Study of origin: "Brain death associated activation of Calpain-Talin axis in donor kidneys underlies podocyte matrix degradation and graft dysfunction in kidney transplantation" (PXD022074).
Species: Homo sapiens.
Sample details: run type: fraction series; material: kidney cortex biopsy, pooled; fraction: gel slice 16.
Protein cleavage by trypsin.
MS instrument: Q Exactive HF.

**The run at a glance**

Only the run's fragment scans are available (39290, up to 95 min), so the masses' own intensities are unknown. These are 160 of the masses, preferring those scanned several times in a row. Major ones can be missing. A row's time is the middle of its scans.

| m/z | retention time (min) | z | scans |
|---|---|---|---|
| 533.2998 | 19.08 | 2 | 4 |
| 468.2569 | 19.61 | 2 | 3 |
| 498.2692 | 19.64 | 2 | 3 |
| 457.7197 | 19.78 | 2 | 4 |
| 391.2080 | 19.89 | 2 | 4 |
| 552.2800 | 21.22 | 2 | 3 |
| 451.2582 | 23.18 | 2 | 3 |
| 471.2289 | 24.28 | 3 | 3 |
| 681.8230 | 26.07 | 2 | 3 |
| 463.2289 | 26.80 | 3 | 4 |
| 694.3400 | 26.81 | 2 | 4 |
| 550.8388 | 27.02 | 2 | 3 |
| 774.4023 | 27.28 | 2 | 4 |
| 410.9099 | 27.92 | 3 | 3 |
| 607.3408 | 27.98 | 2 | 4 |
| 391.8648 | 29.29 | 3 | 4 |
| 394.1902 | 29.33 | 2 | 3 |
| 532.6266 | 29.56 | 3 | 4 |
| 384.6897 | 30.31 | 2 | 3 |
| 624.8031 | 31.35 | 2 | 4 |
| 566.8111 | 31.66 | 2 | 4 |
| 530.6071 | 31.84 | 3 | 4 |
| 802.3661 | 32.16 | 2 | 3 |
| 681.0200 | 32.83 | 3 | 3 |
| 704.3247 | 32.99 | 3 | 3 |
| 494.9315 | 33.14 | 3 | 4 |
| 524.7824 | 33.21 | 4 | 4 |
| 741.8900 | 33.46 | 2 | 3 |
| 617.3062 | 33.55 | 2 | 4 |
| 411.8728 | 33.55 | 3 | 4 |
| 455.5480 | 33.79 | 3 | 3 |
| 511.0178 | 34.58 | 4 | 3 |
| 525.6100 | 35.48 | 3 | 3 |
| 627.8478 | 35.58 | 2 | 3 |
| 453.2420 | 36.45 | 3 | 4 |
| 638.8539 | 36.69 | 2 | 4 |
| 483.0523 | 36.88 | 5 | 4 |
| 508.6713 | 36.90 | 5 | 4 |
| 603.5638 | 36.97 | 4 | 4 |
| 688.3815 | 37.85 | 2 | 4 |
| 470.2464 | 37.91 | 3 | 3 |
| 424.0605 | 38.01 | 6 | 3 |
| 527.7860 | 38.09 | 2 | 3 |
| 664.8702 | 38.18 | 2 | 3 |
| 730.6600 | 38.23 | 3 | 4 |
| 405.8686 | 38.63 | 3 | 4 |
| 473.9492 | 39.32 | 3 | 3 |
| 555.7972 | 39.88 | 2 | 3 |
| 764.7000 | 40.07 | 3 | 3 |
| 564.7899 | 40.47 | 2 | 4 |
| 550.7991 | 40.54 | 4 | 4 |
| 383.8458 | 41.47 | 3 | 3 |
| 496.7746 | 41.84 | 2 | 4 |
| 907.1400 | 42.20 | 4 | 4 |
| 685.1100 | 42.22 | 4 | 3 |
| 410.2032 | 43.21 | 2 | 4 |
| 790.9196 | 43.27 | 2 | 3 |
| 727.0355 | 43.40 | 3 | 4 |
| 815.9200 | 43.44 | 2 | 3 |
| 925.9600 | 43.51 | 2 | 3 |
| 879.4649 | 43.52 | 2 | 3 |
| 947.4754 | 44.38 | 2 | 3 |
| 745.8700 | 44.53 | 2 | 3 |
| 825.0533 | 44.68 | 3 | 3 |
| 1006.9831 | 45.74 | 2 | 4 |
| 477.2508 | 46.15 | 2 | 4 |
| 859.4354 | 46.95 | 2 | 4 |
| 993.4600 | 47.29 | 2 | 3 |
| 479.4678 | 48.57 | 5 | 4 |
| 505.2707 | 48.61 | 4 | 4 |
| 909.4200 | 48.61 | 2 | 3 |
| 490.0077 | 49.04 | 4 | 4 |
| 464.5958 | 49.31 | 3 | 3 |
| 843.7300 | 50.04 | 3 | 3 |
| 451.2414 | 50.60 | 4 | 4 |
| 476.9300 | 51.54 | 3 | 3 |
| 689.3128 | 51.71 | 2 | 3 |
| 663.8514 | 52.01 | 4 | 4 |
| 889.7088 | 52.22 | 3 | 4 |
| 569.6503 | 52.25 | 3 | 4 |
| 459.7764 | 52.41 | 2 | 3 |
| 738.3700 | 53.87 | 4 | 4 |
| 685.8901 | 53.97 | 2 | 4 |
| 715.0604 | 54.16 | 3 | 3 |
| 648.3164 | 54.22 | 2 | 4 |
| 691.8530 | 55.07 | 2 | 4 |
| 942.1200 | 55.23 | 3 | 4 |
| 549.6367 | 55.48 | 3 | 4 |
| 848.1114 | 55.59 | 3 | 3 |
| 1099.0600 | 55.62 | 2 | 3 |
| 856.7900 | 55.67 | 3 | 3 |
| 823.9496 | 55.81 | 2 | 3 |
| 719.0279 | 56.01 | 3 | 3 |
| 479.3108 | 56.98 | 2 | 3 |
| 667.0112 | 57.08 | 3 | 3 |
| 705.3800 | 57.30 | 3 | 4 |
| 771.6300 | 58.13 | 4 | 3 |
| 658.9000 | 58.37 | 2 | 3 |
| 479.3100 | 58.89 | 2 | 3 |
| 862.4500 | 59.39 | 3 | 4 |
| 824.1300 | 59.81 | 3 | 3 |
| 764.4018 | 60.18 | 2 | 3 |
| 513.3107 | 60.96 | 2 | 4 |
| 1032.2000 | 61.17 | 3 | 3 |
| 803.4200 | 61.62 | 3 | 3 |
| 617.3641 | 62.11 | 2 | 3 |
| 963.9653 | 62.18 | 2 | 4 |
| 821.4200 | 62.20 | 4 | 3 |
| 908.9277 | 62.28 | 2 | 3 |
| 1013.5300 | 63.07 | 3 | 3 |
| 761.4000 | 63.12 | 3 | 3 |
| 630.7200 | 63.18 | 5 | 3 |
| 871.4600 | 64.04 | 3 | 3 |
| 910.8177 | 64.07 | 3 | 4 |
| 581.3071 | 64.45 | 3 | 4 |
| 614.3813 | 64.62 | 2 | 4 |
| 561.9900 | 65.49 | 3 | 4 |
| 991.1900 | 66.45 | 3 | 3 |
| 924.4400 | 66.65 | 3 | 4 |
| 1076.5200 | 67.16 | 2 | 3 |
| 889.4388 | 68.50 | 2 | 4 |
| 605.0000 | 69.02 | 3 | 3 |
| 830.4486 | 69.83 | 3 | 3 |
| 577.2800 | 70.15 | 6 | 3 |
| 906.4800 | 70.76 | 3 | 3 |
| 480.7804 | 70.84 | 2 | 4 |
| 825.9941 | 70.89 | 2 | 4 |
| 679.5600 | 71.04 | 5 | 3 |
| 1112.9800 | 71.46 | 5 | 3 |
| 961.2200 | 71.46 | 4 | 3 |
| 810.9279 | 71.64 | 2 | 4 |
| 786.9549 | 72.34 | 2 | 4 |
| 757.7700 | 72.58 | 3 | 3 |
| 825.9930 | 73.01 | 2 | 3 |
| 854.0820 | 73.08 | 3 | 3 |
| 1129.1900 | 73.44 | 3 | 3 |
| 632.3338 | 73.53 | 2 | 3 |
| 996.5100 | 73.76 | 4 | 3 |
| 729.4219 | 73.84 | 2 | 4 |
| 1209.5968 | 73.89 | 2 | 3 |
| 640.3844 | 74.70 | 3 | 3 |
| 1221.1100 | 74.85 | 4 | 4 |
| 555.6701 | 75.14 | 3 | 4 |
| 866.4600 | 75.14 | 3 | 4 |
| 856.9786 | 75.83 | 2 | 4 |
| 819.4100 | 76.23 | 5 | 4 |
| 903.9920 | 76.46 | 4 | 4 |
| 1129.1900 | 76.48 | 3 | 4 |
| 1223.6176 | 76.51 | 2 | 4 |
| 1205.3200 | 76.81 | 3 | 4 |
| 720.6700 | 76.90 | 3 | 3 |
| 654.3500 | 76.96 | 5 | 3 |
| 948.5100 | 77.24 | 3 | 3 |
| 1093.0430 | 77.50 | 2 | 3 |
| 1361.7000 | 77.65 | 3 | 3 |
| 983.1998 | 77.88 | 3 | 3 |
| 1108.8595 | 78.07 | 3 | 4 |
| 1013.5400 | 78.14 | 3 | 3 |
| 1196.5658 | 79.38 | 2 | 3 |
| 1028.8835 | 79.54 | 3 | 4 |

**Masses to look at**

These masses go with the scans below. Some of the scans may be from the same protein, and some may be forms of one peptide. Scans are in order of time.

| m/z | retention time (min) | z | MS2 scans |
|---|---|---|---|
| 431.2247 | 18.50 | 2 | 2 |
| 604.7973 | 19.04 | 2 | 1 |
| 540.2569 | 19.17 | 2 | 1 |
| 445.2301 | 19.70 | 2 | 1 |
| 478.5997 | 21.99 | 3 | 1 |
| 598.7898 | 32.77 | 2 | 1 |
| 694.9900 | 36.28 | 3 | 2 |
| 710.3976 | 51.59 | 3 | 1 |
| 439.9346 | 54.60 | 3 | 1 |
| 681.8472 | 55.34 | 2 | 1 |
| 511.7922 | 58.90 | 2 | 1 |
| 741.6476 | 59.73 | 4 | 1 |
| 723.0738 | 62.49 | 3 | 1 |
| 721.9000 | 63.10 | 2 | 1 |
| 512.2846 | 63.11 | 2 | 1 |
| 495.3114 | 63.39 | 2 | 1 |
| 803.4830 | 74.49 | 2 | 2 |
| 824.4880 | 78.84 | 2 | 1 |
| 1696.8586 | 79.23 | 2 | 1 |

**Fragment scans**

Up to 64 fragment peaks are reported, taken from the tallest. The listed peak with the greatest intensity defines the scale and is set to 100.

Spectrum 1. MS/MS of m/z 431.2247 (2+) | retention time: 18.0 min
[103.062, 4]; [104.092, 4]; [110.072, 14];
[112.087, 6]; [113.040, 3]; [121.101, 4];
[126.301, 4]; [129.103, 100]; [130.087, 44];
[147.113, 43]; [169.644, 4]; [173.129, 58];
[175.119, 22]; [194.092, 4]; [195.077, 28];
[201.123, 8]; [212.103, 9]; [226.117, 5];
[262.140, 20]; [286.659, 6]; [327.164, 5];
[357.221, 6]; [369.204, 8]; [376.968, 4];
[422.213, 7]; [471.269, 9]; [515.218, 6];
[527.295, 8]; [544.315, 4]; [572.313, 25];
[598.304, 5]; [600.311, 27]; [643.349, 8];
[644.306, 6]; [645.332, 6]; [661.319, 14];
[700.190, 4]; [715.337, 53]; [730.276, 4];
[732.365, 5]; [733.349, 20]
Possible sequences: {"SIRNEDK": 0.98}
From: DnaJ homolog subfamily B member 1 (DNAJB1, P25685)
Marked peaks: [(129.103, "y1-H2O"), (173.129, "a2"), (715.337, "b6"), (130.087, "y1-NH3"), (147.113, "y1"), (600.311, "b5"), (572.313, "a5"), (262.140, "y2"), (471.269, "b4"), (201.123, "b2"), (112.087, "R-NH3 immonium"), (515.218, "int RNED"), (357.221, "b3"), (644.306, "y5-NH3")]

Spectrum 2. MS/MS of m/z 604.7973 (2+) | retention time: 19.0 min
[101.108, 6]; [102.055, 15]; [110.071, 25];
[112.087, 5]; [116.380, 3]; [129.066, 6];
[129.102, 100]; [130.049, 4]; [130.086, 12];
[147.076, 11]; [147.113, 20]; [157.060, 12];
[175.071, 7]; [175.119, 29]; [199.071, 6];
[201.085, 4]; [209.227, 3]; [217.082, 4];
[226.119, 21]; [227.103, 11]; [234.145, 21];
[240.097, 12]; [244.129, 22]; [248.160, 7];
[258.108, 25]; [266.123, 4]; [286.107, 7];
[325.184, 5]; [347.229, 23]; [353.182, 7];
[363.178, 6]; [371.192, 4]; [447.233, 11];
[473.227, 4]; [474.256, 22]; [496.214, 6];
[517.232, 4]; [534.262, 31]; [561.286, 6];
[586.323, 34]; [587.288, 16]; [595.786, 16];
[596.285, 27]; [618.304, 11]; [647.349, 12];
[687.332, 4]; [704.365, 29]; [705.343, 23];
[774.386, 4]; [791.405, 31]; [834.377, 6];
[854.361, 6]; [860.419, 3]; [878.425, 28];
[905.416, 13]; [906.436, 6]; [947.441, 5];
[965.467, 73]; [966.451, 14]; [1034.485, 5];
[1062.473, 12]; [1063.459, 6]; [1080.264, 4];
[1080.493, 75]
Possible sequences: {"KN[Deamidated]SSSGISGSQR": 0.99}
From: Serine protease HTRA2, mitochondrial (HTRA2, O43464)
Marked peaks: [(1080.493, "y11"), (965.467, "y10"), (791.405, "y8"), (534.262, "y5"), (175.119, "y1"), (704.365, "y7"), (878.425, "y9"), (596.285, "p-NH3 2+"), (244.129, "b2"), (226.119, "b2-H2O"), (595.786, "p-H2O 2+"), (647.349, "y6"), (157.060, "int SS-H2O"), (1062.473, "y11-H2O"), (227.103, "b2-NH3"), (147.076, "int SS-CO"), (447.233, "y4"), (175.071, "int SS"), (101.108, "a1"), (1063.459, "y11-NH3"), (947.441, "y10-H2O"), (1034.485, "b11"), (112.087, "R-NH3 immonium"), (517.232, "y5-NH3"), (774.386, "y8-NH3"), (687.332, "y7-NH3"), (860.419, "y9-H2O")]

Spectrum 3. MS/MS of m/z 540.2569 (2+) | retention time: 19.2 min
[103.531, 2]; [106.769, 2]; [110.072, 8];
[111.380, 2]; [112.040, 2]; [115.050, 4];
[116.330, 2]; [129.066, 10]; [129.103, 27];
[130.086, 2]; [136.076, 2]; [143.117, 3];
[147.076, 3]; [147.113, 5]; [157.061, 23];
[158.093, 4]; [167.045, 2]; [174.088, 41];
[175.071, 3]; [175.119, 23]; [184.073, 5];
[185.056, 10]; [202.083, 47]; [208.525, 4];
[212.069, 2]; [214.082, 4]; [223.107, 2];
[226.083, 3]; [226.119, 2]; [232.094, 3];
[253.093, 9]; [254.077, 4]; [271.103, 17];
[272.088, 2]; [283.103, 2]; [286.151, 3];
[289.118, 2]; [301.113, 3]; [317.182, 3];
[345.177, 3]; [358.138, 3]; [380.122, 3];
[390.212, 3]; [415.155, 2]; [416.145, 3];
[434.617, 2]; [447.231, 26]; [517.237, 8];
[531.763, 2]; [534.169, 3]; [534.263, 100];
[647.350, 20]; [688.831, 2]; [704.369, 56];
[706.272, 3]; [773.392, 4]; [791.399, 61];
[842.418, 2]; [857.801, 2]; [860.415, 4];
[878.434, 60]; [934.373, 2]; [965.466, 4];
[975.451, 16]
Against scan 2, this peptide measures about 129.08 Da lighter. Shared peaks include that scan's y1, y4, y5, y6, y7, y8, y9 and y10.
Possible sequences: {"NSSSGISGSQR": 0.99}
From: Serine protease HTRA2, mitochondrial (HTRA2, O43464)
Marked peaks: [(534.263, "y5"), (791.399, "y8"), (878.434, "y9"), (704.369, "y7"), (202.083, "b2"), (174.088, "a2"), (447.231, "y4"), (157.061, "int SS-H2O"), (175.119, "y1"), (647.350, "y6"), (271.103, "b3-H2O"), (185.056, "b2-NH3"), (517.237, "y5-NH3"), (184.073, "b2-H2O"), (158.093, "y1-NH3"), (860.415, "y9-H2O"), (773.392, "y8-H2O"), (214.082, "int SSG-H2O"), (965.466, "y10"), (286.151, "y2-NH3"), (358.138, "b4-H2O"), (345.177, "int SSGI"), (416.145, "b5-NH3"), (390.212, "y3"), (175.071, "int SS"), (232.094, "int SSG"), (147.076, "int SS-CO"), (415.155, "b5-H2O"), (289.118, "b3"), (272.088, "b3-NH3")]

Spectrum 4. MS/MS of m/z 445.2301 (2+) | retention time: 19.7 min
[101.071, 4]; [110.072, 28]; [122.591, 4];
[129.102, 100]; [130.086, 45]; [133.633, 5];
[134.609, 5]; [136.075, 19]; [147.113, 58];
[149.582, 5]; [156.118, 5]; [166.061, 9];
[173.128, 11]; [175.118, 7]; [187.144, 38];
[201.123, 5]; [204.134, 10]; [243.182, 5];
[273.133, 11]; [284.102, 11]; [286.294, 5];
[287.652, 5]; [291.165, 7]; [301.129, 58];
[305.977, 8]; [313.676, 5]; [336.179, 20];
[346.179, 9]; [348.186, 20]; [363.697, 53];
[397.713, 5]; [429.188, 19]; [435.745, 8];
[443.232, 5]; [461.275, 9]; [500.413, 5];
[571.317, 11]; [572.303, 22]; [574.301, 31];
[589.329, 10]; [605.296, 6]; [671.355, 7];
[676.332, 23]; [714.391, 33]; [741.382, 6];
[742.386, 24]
Possible sequences: {"YHQIGSGK": 0.99}
From: Heterogeneous nuclear ribonucleoprotein D-like (HNRNPDL, O14979)
Marked peaks: [(129.102, "y1-H2O"), (147.113, "y1"), (301.129, "b2"), (363.697, "y7 2+"), (130.086, "y1-NH3"), (110.072, "H immonium"), (572.303, "y6-NH3"), (348.186, "y4"), (136.075, "Y immonium"), (429.188, "b3"), (273.133, "a2"), (571.317, "y6-H2O"), (589.329, "y6"), (204.134, "y2"), (461.275, "y5"), (291.165, "y3"), (101.071, "Q immonium")]

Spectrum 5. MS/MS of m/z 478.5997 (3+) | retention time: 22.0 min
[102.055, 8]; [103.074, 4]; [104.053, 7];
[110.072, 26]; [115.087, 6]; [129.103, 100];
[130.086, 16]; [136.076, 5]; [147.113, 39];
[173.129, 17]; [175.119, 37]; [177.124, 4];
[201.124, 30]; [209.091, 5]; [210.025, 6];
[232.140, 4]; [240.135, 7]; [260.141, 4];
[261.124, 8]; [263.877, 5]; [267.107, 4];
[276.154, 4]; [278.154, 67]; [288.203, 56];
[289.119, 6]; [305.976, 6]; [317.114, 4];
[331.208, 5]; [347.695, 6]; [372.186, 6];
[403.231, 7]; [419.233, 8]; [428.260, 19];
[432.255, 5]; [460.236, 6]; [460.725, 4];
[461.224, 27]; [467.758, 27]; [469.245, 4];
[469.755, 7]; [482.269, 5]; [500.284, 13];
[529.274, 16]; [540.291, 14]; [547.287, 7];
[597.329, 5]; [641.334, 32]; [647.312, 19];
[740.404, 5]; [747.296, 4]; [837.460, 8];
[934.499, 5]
Possible sequences: {"KKQDPPVTHDLR": 0.99}
From: DnaJ homolog subfamily B member 1 (DNAJB1, P25685)
Marked peaks: [(129.103, "b2 2+"), (288.203, "y2"), (175.119, "y1"), (641.334, "y5"), (201.124, "int VT"), (467.758, "y8 2+"), (110.072, "H immonium"), (647.312, "int PPVTHD"), (173.129, "int VT-CO"), (540.291, "y4"), (500.284, "b4"), (837.460, "y7"), (419.233, "y7 2+"), (403.231, "y3"), (347.695, "b6 2+"), (372.186, "int KQD"), (740.404, "y6"), (597.329, "b5"), (482.269, "b4-H2O"), (934.499, "y8")]

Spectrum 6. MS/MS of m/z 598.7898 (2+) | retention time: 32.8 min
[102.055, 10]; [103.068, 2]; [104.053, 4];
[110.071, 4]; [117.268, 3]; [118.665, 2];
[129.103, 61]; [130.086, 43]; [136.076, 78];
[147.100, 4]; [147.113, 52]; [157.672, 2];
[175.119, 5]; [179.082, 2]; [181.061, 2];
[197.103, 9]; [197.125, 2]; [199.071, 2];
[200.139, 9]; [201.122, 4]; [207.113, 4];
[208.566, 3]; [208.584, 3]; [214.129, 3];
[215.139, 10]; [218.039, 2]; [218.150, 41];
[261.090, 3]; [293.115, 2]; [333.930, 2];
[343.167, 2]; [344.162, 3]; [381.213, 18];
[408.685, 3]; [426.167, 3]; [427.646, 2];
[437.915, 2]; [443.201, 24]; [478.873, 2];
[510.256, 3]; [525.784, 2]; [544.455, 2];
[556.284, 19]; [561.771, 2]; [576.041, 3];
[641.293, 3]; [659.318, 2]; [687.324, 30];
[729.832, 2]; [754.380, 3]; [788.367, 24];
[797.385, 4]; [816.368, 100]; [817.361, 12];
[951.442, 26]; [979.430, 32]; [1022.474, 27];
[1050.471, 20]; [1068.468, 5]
Possible sequences: {"GRNDLMEYAK": 0.99}
From: Argininosuccinate synthase (ASS1, P00966)
Marked peaks: [(816.368, "b7"), (136.076, "Y immonium"), (129.103, "y1-H2O"), (147.113, "y1"), (130.086, "y1-NH3"), (218.150, "y2"), (979.430, "b8"), (687.324, "b6"), (1022.474, "a9"), (443.201, "b4"), (788.367, "a7"), (1050.471, "b9"), (556.284, "b5"), (381.213, "y3"), (102.055, "E immonium"), (197.103, "b2-NH3"), (200.139, "y2-H2O"), (201.122, "y2-NH3"), (104.053, "M immonium"), (408.685, "b7 2+"), (754.380, "y6"), (641.293, "y5"), (261.090, "int ME"), (344.162, "b6 2+"), (510.256, "y4"), (214.129, "b2"), (293.115, "int EY"), (561.771, "y9-NH3 2+")]

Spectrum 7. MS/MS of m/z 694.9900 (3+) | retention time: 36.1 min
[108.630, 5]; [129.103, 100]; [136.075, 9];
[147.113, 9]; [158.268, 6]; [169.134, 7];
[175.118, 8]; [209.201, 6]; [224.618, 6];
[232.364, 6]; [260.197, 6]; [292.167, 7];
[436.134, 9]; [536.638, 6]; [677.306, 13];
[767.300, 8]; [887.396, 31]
Possible sequences: {"KKDMSPPFIC[Carbamidomethyl]EETDEQK with an M+1 precursor": 0.60, "ATQM[Oxidation]PEGGQGAPPMYQLYK": 0.05}
More than one sequence is compatible with the scan.
From: EH domain-binding protein 1 (EHBP1, Q8NDI1), if the peptide is right
Marked peaks, taking the likeliest candidate: [(129.103, "b2 2+"), (147.113, "y1")]

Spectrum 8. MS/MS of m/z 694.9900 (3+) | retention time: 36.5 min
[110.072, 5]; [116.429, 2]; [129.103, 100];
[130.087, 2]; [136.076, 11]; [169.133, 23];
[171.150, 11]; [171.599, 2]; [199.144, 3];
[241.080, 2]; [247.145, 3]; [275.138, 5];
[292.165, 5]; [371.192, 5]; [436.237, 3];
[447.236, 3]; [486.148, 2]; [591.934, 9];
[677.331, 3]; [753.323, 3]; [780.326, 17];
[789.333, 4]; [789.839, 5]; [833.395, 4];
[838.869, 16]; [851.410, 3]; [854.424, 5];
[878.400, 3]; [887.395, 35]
Possible sequences: {"KKDMSPPFIC[Carbamidomethyl]EETDEQK with an M+1 precursor": 0.35}
From: EH domain-binding protein 1 (EHBP1, Q8NDI1), if the peptide is right
Marked peaks: [(129.103, "b2 2+"), (130.087, "y1-NH3")]

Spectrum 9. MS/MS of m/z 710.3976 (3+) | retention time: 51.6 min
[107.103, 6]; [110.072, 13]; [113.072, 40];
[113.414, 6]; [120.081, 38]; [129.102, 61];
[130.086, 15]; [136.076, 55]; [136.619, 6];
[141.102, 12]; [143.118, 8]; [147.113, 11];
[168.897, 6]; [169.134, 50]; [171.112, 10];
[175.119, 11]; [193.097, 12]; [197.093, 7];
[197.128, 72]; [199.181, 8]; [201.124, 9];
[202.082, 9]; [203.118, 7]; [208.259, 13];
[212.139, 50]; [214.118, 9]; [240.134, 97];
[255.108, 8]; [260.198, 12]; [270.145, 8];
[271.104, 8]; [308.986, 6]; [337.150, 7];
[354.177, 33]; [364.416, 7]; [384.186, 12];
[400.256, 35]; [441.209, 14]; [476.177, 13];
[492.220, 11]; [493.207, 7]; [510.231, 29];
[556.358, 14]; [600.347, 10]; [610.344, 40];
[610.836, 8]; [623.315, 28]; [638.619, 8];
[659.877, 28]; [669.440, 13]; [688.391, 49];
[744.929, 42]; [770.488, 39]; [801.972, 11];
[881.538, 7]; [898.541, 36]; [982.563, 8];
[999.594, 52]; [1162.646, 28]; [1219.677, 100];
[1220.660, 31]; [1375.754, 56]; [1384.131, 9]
Possible sequences: {"[Delta:H(2)C(2)]-VNNSSLIGVGYTQTLRPGVK": 0.90}
From: Non-selective voltage-gated ion channel VDAC2 (VDAC2, P45880)
Marked peaks: [(1219.677, "y11"), (240.134, "b2"), (129.102, "y1-H2O"), (1375.754, "y13"), (136.076, "Y immonium"), (999.594, "y9"), (212.139, "a2"), (688.391, "y13 2+"), (744.929, "y14 2+"), (610.344, "y11 2+"), (770.488, "y7"), (898.541, "y8"), (400.256, "y4"), (354.177, "b3"), (510.231, "b5-H2O"), (659.877, "y12 2+"), (623.315, "b6-H2O"), (1162.646, "y10"), (130.086, "y1-NH3"), (556.358, "y5"), (441.209, "b4"), (669.440, "y6"), (147.113, "y1"), (171.112, "int IG"), (201.124, "int SL"), (202.082, "int NS"), (214.118, "int GVG"), (143.118, "int IG-CO"), (982.563, "y9-NH3"), (337.150, "b3-NH3")]

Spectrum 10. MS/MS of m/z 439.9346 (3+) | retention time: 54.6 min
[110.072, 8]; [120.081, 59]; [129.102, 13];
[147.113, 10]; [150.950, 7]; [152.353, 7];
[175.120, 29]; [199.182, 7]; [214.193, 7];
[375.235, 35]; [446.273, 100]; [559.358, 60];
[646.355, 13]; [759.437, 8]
Possible sequences: {"AEKGFLLLASLR": 0.90}
From: Thrombospondin-1 (THBS1, P07996)
Marked peaks: [(446.273, "y4"), (559.358, "y5"), (120.081, "F immonium"), (375.235, "y3"), (175.120, "y1"), (646.355, "b6"), (759.437, "b7")]

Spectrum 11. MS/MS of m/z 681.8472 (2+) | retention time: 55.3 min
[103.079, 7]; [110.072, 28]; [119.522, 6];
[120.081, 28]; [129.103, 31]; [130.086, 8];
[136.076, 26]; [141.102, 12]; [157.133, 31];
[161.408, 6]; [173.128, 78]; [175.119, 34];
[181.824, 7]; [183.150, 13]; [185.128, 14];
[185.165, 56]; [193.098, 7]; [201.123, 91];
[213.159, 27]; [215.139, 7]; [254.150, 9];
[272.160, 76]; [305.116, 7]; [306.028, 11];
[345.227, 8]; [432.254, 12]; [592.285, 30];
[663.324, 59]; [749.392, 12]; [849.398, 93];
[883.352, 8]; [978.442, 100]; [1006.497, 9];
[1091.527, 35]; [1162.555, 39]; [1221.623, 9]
Possible sequences: {"SLALEWAC[Carbamidomethyl]SGIR": 0.99}
From: Peroxisomal trans-2-enoyl-CoA reductase (PECR, Q9BY49)
Marked peaks: [(978.442, "y8"), (849.398, "y7"), (201.123, "b2"), (173.128, "a2"), (272.160, "b3"), (663.324, "y6"), (1162.555, "y10"), (1091.527, "y9"), (175.119, "y1"), (157.133, "int LA-CO"), (592.285, "y5"), (185.128, "int LA"), (432.254, "y4"), (254.150, "b3-H2O"), (345.227, "y3")]

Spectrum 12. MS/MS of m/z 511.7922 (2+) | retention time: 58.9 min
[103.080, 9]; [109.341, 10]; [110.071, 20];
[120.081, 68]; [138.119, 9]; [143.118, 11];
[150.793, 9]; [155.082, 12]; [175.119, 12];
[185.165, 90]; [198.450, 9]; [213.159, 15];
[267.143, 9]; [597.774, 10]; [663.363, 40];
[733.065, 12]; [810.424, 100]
Possible sequences: {"LVFGFLNGR": 0.90}
From: Purine nucleoside phosphorylase (PNP, P00491)
Marked peaks: [(810.424, "y7"), (185.165, "a2"), (120.081, "F immonium"), (663.363, "y6"), (213.159, "b2"), (175.119, "y1")]

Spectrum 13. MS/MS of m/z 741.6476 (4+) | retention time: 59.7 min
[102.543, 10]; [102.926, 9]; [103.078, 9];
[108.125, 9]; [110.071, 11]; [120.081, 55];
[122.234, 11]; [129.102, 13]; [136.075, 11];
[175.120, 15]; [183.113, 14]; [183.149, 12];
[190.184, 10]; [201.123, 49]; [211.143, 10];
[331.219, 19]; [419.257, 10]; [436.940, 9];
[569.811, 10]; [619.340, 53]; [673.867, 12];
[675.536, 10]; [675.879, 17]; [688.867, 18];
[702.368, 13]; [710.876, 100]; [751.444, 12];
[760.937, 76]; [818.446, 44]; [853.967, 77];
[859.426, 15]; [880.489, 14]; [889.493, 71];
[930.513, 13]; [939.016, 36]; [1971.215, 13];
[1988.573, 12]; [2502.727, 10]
Possible sequences: {"EVPISNGSGFVVAADGLIVTNAHVVADRR": 0.90}
From: Serine protease HTRA2, mitochondrial (HTRA2, O43464)
Marked peaks: [(853.967, "y16 2+"), (760.937, "y14 2+"), (889.493, "y17 2+"), (120.081, "F immonium"), (619.340, "y11 2+"), (201.123, "a2"), (818.446, "y15 2+"), (939.016, "y18 2+"), (331.219, "y2"), (675.879, "y12 2+"), (175.120, "y1"), (880.489, "y17-H2O 2+"), (930.513, "y18-NH3 2+"), (183.149, "int PI-CO"), (110.071, "H immonium"), (569.811, "y10 2+"), (211.143, "int PI")]

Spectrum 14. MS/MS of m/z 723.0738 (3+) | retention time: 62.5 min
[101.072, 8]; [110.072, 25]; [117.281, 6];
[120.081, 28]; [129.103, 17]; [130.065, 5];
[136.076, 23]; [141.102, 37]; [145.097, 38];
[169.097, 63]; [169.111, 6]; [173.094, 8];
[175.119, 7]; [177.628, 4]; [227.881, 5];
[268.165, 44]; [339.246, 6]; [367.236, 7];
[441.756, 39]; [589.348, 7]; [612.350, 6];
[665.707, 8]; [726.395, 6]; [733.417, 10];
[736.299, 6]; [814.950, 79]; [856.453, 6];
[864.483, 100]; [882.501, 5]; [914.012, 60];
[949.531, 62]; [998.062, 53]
Possible sequences: {"TAPAVVYIEILDRHPFLGR": 0.99}
From: Serine protease HTRA2, mitochondrial (HTRA2, O43464)
Marked peaks: [(864.483, "y14 2+"), (814.950, "y13 2+"), (169.097, "int AP"), (949.531, "y16 2+"), (914.012, "y15 2+"), (998.062, "y17 2+"), (268.165, "int PAV"), (441.756, "y7 2+"), (145.097, "a2"), (141.102, "int AP-CO"), (120.081, "F immonium"), (110.072, "H immonium"), (136.076, "Y immonium"), (733.417, "y12 2+"), (173.094, "b2"), (665.707, "y17 3+"), (367.236, "int PAVV"), (175.119, "y1"), (589.348, "y5"), (612.350, "y10 2+"), (726.395, "y6"), (882.501, "y7")]

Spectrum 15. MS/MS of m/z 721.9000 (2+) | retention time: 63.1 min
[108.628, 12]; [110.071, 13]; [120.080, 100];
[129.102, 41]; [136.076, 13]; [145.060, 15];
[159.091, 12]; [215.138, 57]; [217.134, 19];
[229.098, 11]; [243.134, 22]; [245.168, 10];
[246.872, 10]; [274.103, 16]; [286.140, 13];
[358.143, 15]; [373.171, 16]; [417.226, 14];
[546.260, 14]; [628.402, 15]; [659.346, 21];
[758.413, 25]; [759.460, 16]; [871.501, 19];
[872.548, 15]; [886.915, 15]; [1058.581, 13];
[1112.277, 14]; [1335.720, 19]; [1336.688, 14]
Possible sequences: {"ALAEWLVLEANGR with an M+1 precursor": 0.90}
From: 3 beta-hydroxysteroid dehydrogenase type 7 (HSD3B7, Q9H2F3)
Marked peaks: [(758.413, "y7"), (659.346, "y6"), (871.501, "y8"), (417.226, "y4"), (546.260, "y5"), (159.091, "W immonium")]

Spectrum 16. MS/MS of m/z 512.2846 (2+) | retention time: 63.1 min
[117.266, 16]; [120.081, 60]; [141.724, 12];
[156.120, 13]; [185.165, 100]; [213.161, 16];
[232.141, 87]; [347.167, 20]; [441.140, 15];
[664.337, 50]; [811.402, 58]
Compared with scan 12, this peptide measures about 0.98 Da heavier. Shared peaks include that scan's b2. Shifted by that mass: that scan's y6 to 664.337, y7 to 811.402.
Possible sequences: {"LVFGFLN[Deamidated]GR": 0.99}
From: Purine nucleoside phosphorylase (PNP, P00491)
Marked peaks: [(185.165, "a2"), (232.141, "y2"), (120.081, "F immonium"), (811.402, "y7"), (664.337, "y6"), (347.167, "y3"), (213.161, "b2")]

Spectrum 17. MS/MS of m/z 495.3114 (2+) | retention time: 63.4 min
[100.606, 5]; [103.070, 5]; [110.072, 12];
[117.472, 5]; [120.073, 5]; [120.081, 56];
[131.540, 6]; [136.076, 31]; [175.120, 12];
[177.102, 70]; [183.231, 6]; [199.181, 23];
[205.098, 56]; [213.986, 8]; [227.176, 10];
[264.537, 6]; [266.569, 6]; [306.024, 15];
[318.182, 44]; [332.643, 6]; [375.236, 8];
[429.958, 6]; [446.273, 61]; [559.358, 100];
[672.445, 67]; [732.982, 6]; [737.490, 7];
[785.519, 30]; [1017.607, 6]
Compared with scan 10, this peptide measures about 328.17 Da lighter. Recurring here: that scan's y1, y3, y4 and y5. Moved by the same mass: scan 10's b6 to 318.182 (b3 here).
Possible sequences: {"GFLLLASLR": 0.99}
From: Thrombospondin-1 (THBS1, P07996)
Marked peaks: [(559.358, "y5"), (177.102, "a2"), (672.445, "y6"), (446.273, "y4"), (205.098, "b2"), (120.081, "F immonium"), (318.182, "b3"), (199.181, "int LL-CO"), (175.120, "y1"), (227.176, "int LL"), (375.236, "y3")]

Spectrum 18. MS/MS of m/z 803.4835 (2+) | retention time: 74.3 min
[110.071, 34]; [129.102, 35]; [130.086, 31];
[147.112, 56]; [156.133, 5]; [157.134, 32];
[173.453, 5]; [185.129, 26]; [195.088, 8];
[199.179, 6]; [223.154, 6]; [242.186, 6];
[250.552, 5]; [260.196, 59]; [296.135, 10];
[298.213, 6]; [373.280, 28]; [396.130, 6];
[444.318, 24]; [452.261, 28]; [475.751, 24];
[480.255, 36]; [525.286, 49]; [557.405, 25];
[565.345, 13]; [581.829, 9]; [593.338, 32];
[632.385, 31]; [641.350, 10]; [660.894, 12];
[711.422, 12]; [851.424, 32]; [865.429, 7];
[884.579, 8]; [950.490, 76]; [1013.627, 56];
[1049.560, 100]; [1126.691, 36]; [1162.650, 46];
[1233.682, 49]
Possible sequences: {"ALTGHLEEVVLALLK": 0.99}
From: Annexin A1 (ANXA1, P04083)
Marked peaks: [(1049.560, "b10"), (950.490, "b9"), (260.196, "y2"), (147.112, "y1"), (1013.627, "y9"), (1233.682, "b12"), (525.286, "b10 2+"), (1162.650, "b11"), (480.255, "b5"), (1126.691, "y10"), (129.102, "y1-H2O"), (110.071, "H immonium"), (157.134, "a2"), (593.338, "b6"), (851.424, "b8"), (130.086, "y1-NH3"), (632.385, "y11 2+"), (452.261, "a5"), (373.280, "y3"), (185.129, "b2"), (557.405, "y5"), (444.318, "y4"), (475.751, "b9 2+"), (565.345, "a6"), (660.894, "y12 2+"), (711.422, "y13 2+"), (296.135, "int TGH"), (581.829, "b11 2+"), (195.088, "int GH"), (884.579, "y8"), (242.186, "y2-H2O"), (298.213, "int LAL")]

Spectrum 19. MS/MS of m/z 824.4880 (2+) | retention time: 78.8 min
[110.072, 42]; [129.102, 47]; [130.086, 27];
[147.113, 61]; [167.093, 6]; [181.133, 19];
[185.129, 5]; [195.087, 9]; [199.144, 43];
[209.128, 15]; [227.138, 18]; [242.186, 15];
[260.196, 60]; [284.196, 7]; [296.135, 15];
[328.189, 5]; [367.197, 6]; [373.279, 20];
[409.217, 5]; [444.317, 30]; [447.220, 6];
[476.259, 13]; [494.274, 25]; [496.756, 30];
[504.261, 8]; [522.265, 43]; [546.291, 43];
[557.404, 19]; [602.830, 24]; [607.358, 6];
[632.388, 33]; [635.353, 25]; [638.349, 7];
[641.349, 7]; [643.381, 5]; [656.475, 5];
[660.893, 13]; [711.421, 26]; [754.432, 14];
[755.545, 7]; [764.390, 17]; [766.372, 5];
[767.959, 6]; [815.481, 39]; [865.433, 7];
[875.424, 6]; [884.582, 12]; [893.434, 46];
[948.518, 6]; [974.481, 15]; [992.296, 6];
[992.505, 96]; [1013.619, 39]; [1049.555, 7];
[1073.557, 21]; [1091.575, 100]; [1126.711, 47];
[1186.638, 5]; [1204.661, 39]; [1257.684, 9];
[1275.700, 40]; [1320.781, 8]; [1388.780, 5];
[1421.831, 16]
Compared with scan 18, the neutral mass is about 42.01 Da heavier. The peaks in common include that scan's y4, y5, y8, y9, y10, y11 2+, y12 2+ and y13 2+. Shifted by that mass: scan 18's b2 to 227.138, b5 to 522.265, b6 to 635.353, b8 to 893.434, b9 to 992.505.
Possible sequences: {"[Acetyl]-ALTGHLEEVVLALLK": 0.85}
From: Annexin A1 (ANXA1, P04083)
Marked peaks: [(1091.575, "b10"), (992.505, "b9"), (147.113, "y1"), (260.196, "y2"), (129.102, "y1-H2O"), (1126.711, "y10"), (893.434, "b8"), (522.265, "b5"), (199.144, "a2"), (546.291, "b10 2+"), (110.072, "H immonium"), (1275.700, "b12"), (1013.619, "y9"), (1204.661, "b11"), (815.481, "p-H2O 2+"), (632.388, "y11 2+"), (444.317, "y4"), (496.756, "b9 2+"), (130.086, "y1-NH3"), (711.421, "y13 2+"), (494.274, "a5"), (635.353, "b6"), (602.830, "b11 2+"), (1073.557, "b10-H2O"), (373.279, "y3"), (557.404, "y5"), (227.138, "b2"), (764.390, "b7"), (1421.831, "y13"), (242.186, "y2-H2O"), (296.135, "int TGH"), (974.481, "b9-H2O"), (209.128, "b2-H2O"), (660.893, "y12 2+"), (884.582, "y8"), (195.087, "int GH"), (1257.684, "b12-H2O"), (504.261, "b5-H2O"), (1320.781, "y12"), (638.349, "b12 2+"), (755.545, "y7"), (284.196, "int VLA"), (367.197, "b4-H2O"), (607.358, "a6"), (767.959, "y14 2+"), (167.093, "int GH-CO"), (875.424, "b8-H2O"), (447.220, "b8 2+"), (1388.780, "b13"), (409.217, "int LTGH"), (656.475, "y6"), (328.189, "b3"), (185.129, "int LA"), (1186.638, "b11-H2O")]

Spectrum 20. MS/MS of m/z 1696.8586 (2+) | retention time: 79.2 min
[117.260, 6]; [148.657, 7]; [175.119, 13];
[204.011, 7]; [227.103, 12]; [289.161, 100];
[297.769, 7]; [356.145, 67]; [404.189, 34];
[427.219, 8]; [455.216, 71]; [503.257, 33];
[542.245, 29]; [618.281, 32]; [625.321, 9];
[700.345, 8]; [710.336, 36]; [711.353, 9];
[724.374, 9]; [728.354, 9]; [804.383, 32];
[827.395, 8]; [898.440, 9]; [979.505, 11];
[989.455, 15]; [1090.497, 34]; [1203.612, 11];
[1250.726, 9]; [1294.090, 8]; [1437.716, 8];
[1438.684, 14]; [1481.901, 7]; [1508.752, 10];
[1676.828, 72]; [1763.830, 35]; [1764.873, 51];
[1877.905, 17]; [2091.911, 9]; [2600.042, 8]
Possible sequences: {"IGVPEEVSSVVC[Carbamidomethyl]FLLSPAASFITGQSVDVDGGR": 0.99}
From: Peroxisomal trans-2-enoyl-CoA reductase (PECR, Q9BY49)
Marked peaks: [(289.161, "y3"), (1676.828, "y17"), (455.216, "int VPEE"), (356.145, "int PEE"), (1763.830, "y18"), (1090.497, "y11"), (404.189, "y4"), (503.257, "y5"), (618.281, "y6"), (804.383, "y8"), (542.245, "int PEEVS"), (989.455, "y10"), (175.119, "y1"), (227.103, "int PE"), (1203.612, "y12"), (979.505, "b10-H2O"), (1508.752, "y15"), (625.321, "b6"), (724.374, "b7"), (898.440, "b9"), (1437.716, "y14")]

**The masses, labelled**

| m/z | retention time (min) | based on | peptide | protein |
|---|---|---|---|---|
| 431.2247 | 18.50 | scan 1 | SIRNEDK | DNAJB1 |
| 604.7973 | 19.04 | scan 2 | KN[Deamidated]SSSGISGSQR | HTRA2 |
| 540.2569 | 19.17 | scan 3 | NSSSGISGSQR | HTRA2 |
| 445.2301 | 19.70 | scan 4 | YHQIGSGK | HNRNPDL |
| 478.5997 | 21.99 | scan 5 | KKQDPPVTHDLR | DNAJB1 |
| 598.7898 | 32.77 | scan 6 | GRNDLMEYAK | ASS1 |
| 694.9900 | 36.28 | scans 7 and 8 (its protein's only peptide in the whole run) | KKDMSPPFIC[Carbamidomethyl]EETDEQK with an M+1 precursor (uncertain) | EHBP1, if the peptide is right (rests on one peptide) |
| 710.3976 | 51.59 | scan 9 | [Delta:H(2)C(2)]-VNNSSLIGVGYTQTLRPGVK | VDAC2 |
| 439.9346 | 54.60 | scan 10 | AEKGFLLLASLR | THBS1 |
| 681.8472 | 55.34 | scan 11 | SLALEWAC[Carbamidomethyl]SGIR | PECR |
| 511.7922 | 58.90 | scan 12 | LVFGFLNGR | PNP |
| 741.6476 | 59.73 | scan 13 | EVPISNGSGFVVAADGLIVTNAHVVADRR | HTRA2 |
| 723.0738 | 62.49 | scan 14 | TAPAVVYIEILDRHPFLGR | HTRA2 |
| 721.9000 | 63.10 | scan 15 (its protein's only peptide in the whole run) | ALAEWLVLEANGR with an M+1 precursor | HSD3B7 (rests on one peptide) |
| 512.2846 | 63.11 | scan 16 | LVFGFLN[Deamidated]GR | PNP |
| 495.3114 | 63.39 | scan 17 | GFLLLASLR | THBS1 |
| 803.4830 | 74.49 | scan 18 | ALTGHLEEVVLALLK | ANXA1 |
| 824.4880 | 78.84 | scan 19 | [Acetyl]-ALTGHLEEVVLALLK | ANXA1 |
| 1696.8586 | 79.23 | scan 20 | IGVPEEVSSVVC[Carbamidomethyl]FLLSPAASFITGQSVDVDGGR | PECR |

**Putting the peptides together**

- Scans 1 and 5: 2 peptides of DnaJ homolog subfamily B member 1 (DNAJB1, P25685). These scans cover residues 158-169 and 196-202 of its 340 residues.
- Scans 2, 3, 13 and 14: 4 peptides of Serine protease HTRA2, mitochondrial (HTRA2, O43464). These scans cover residues 157-204 and 348-359 of its 458 residues.
- Scans 10 and 17: 2 peptides of Thrombospondin-1 (THBS1, P07996). These scans cover residues 84-95 of its 1170 residues.
- Scans 11 and 20: 2 peptides of Peroxisomal trans-2-enoyl-CoA reductase (PECR, Q9BY49). These scans cover residues 184-195 and 233-265 of its 303 residues.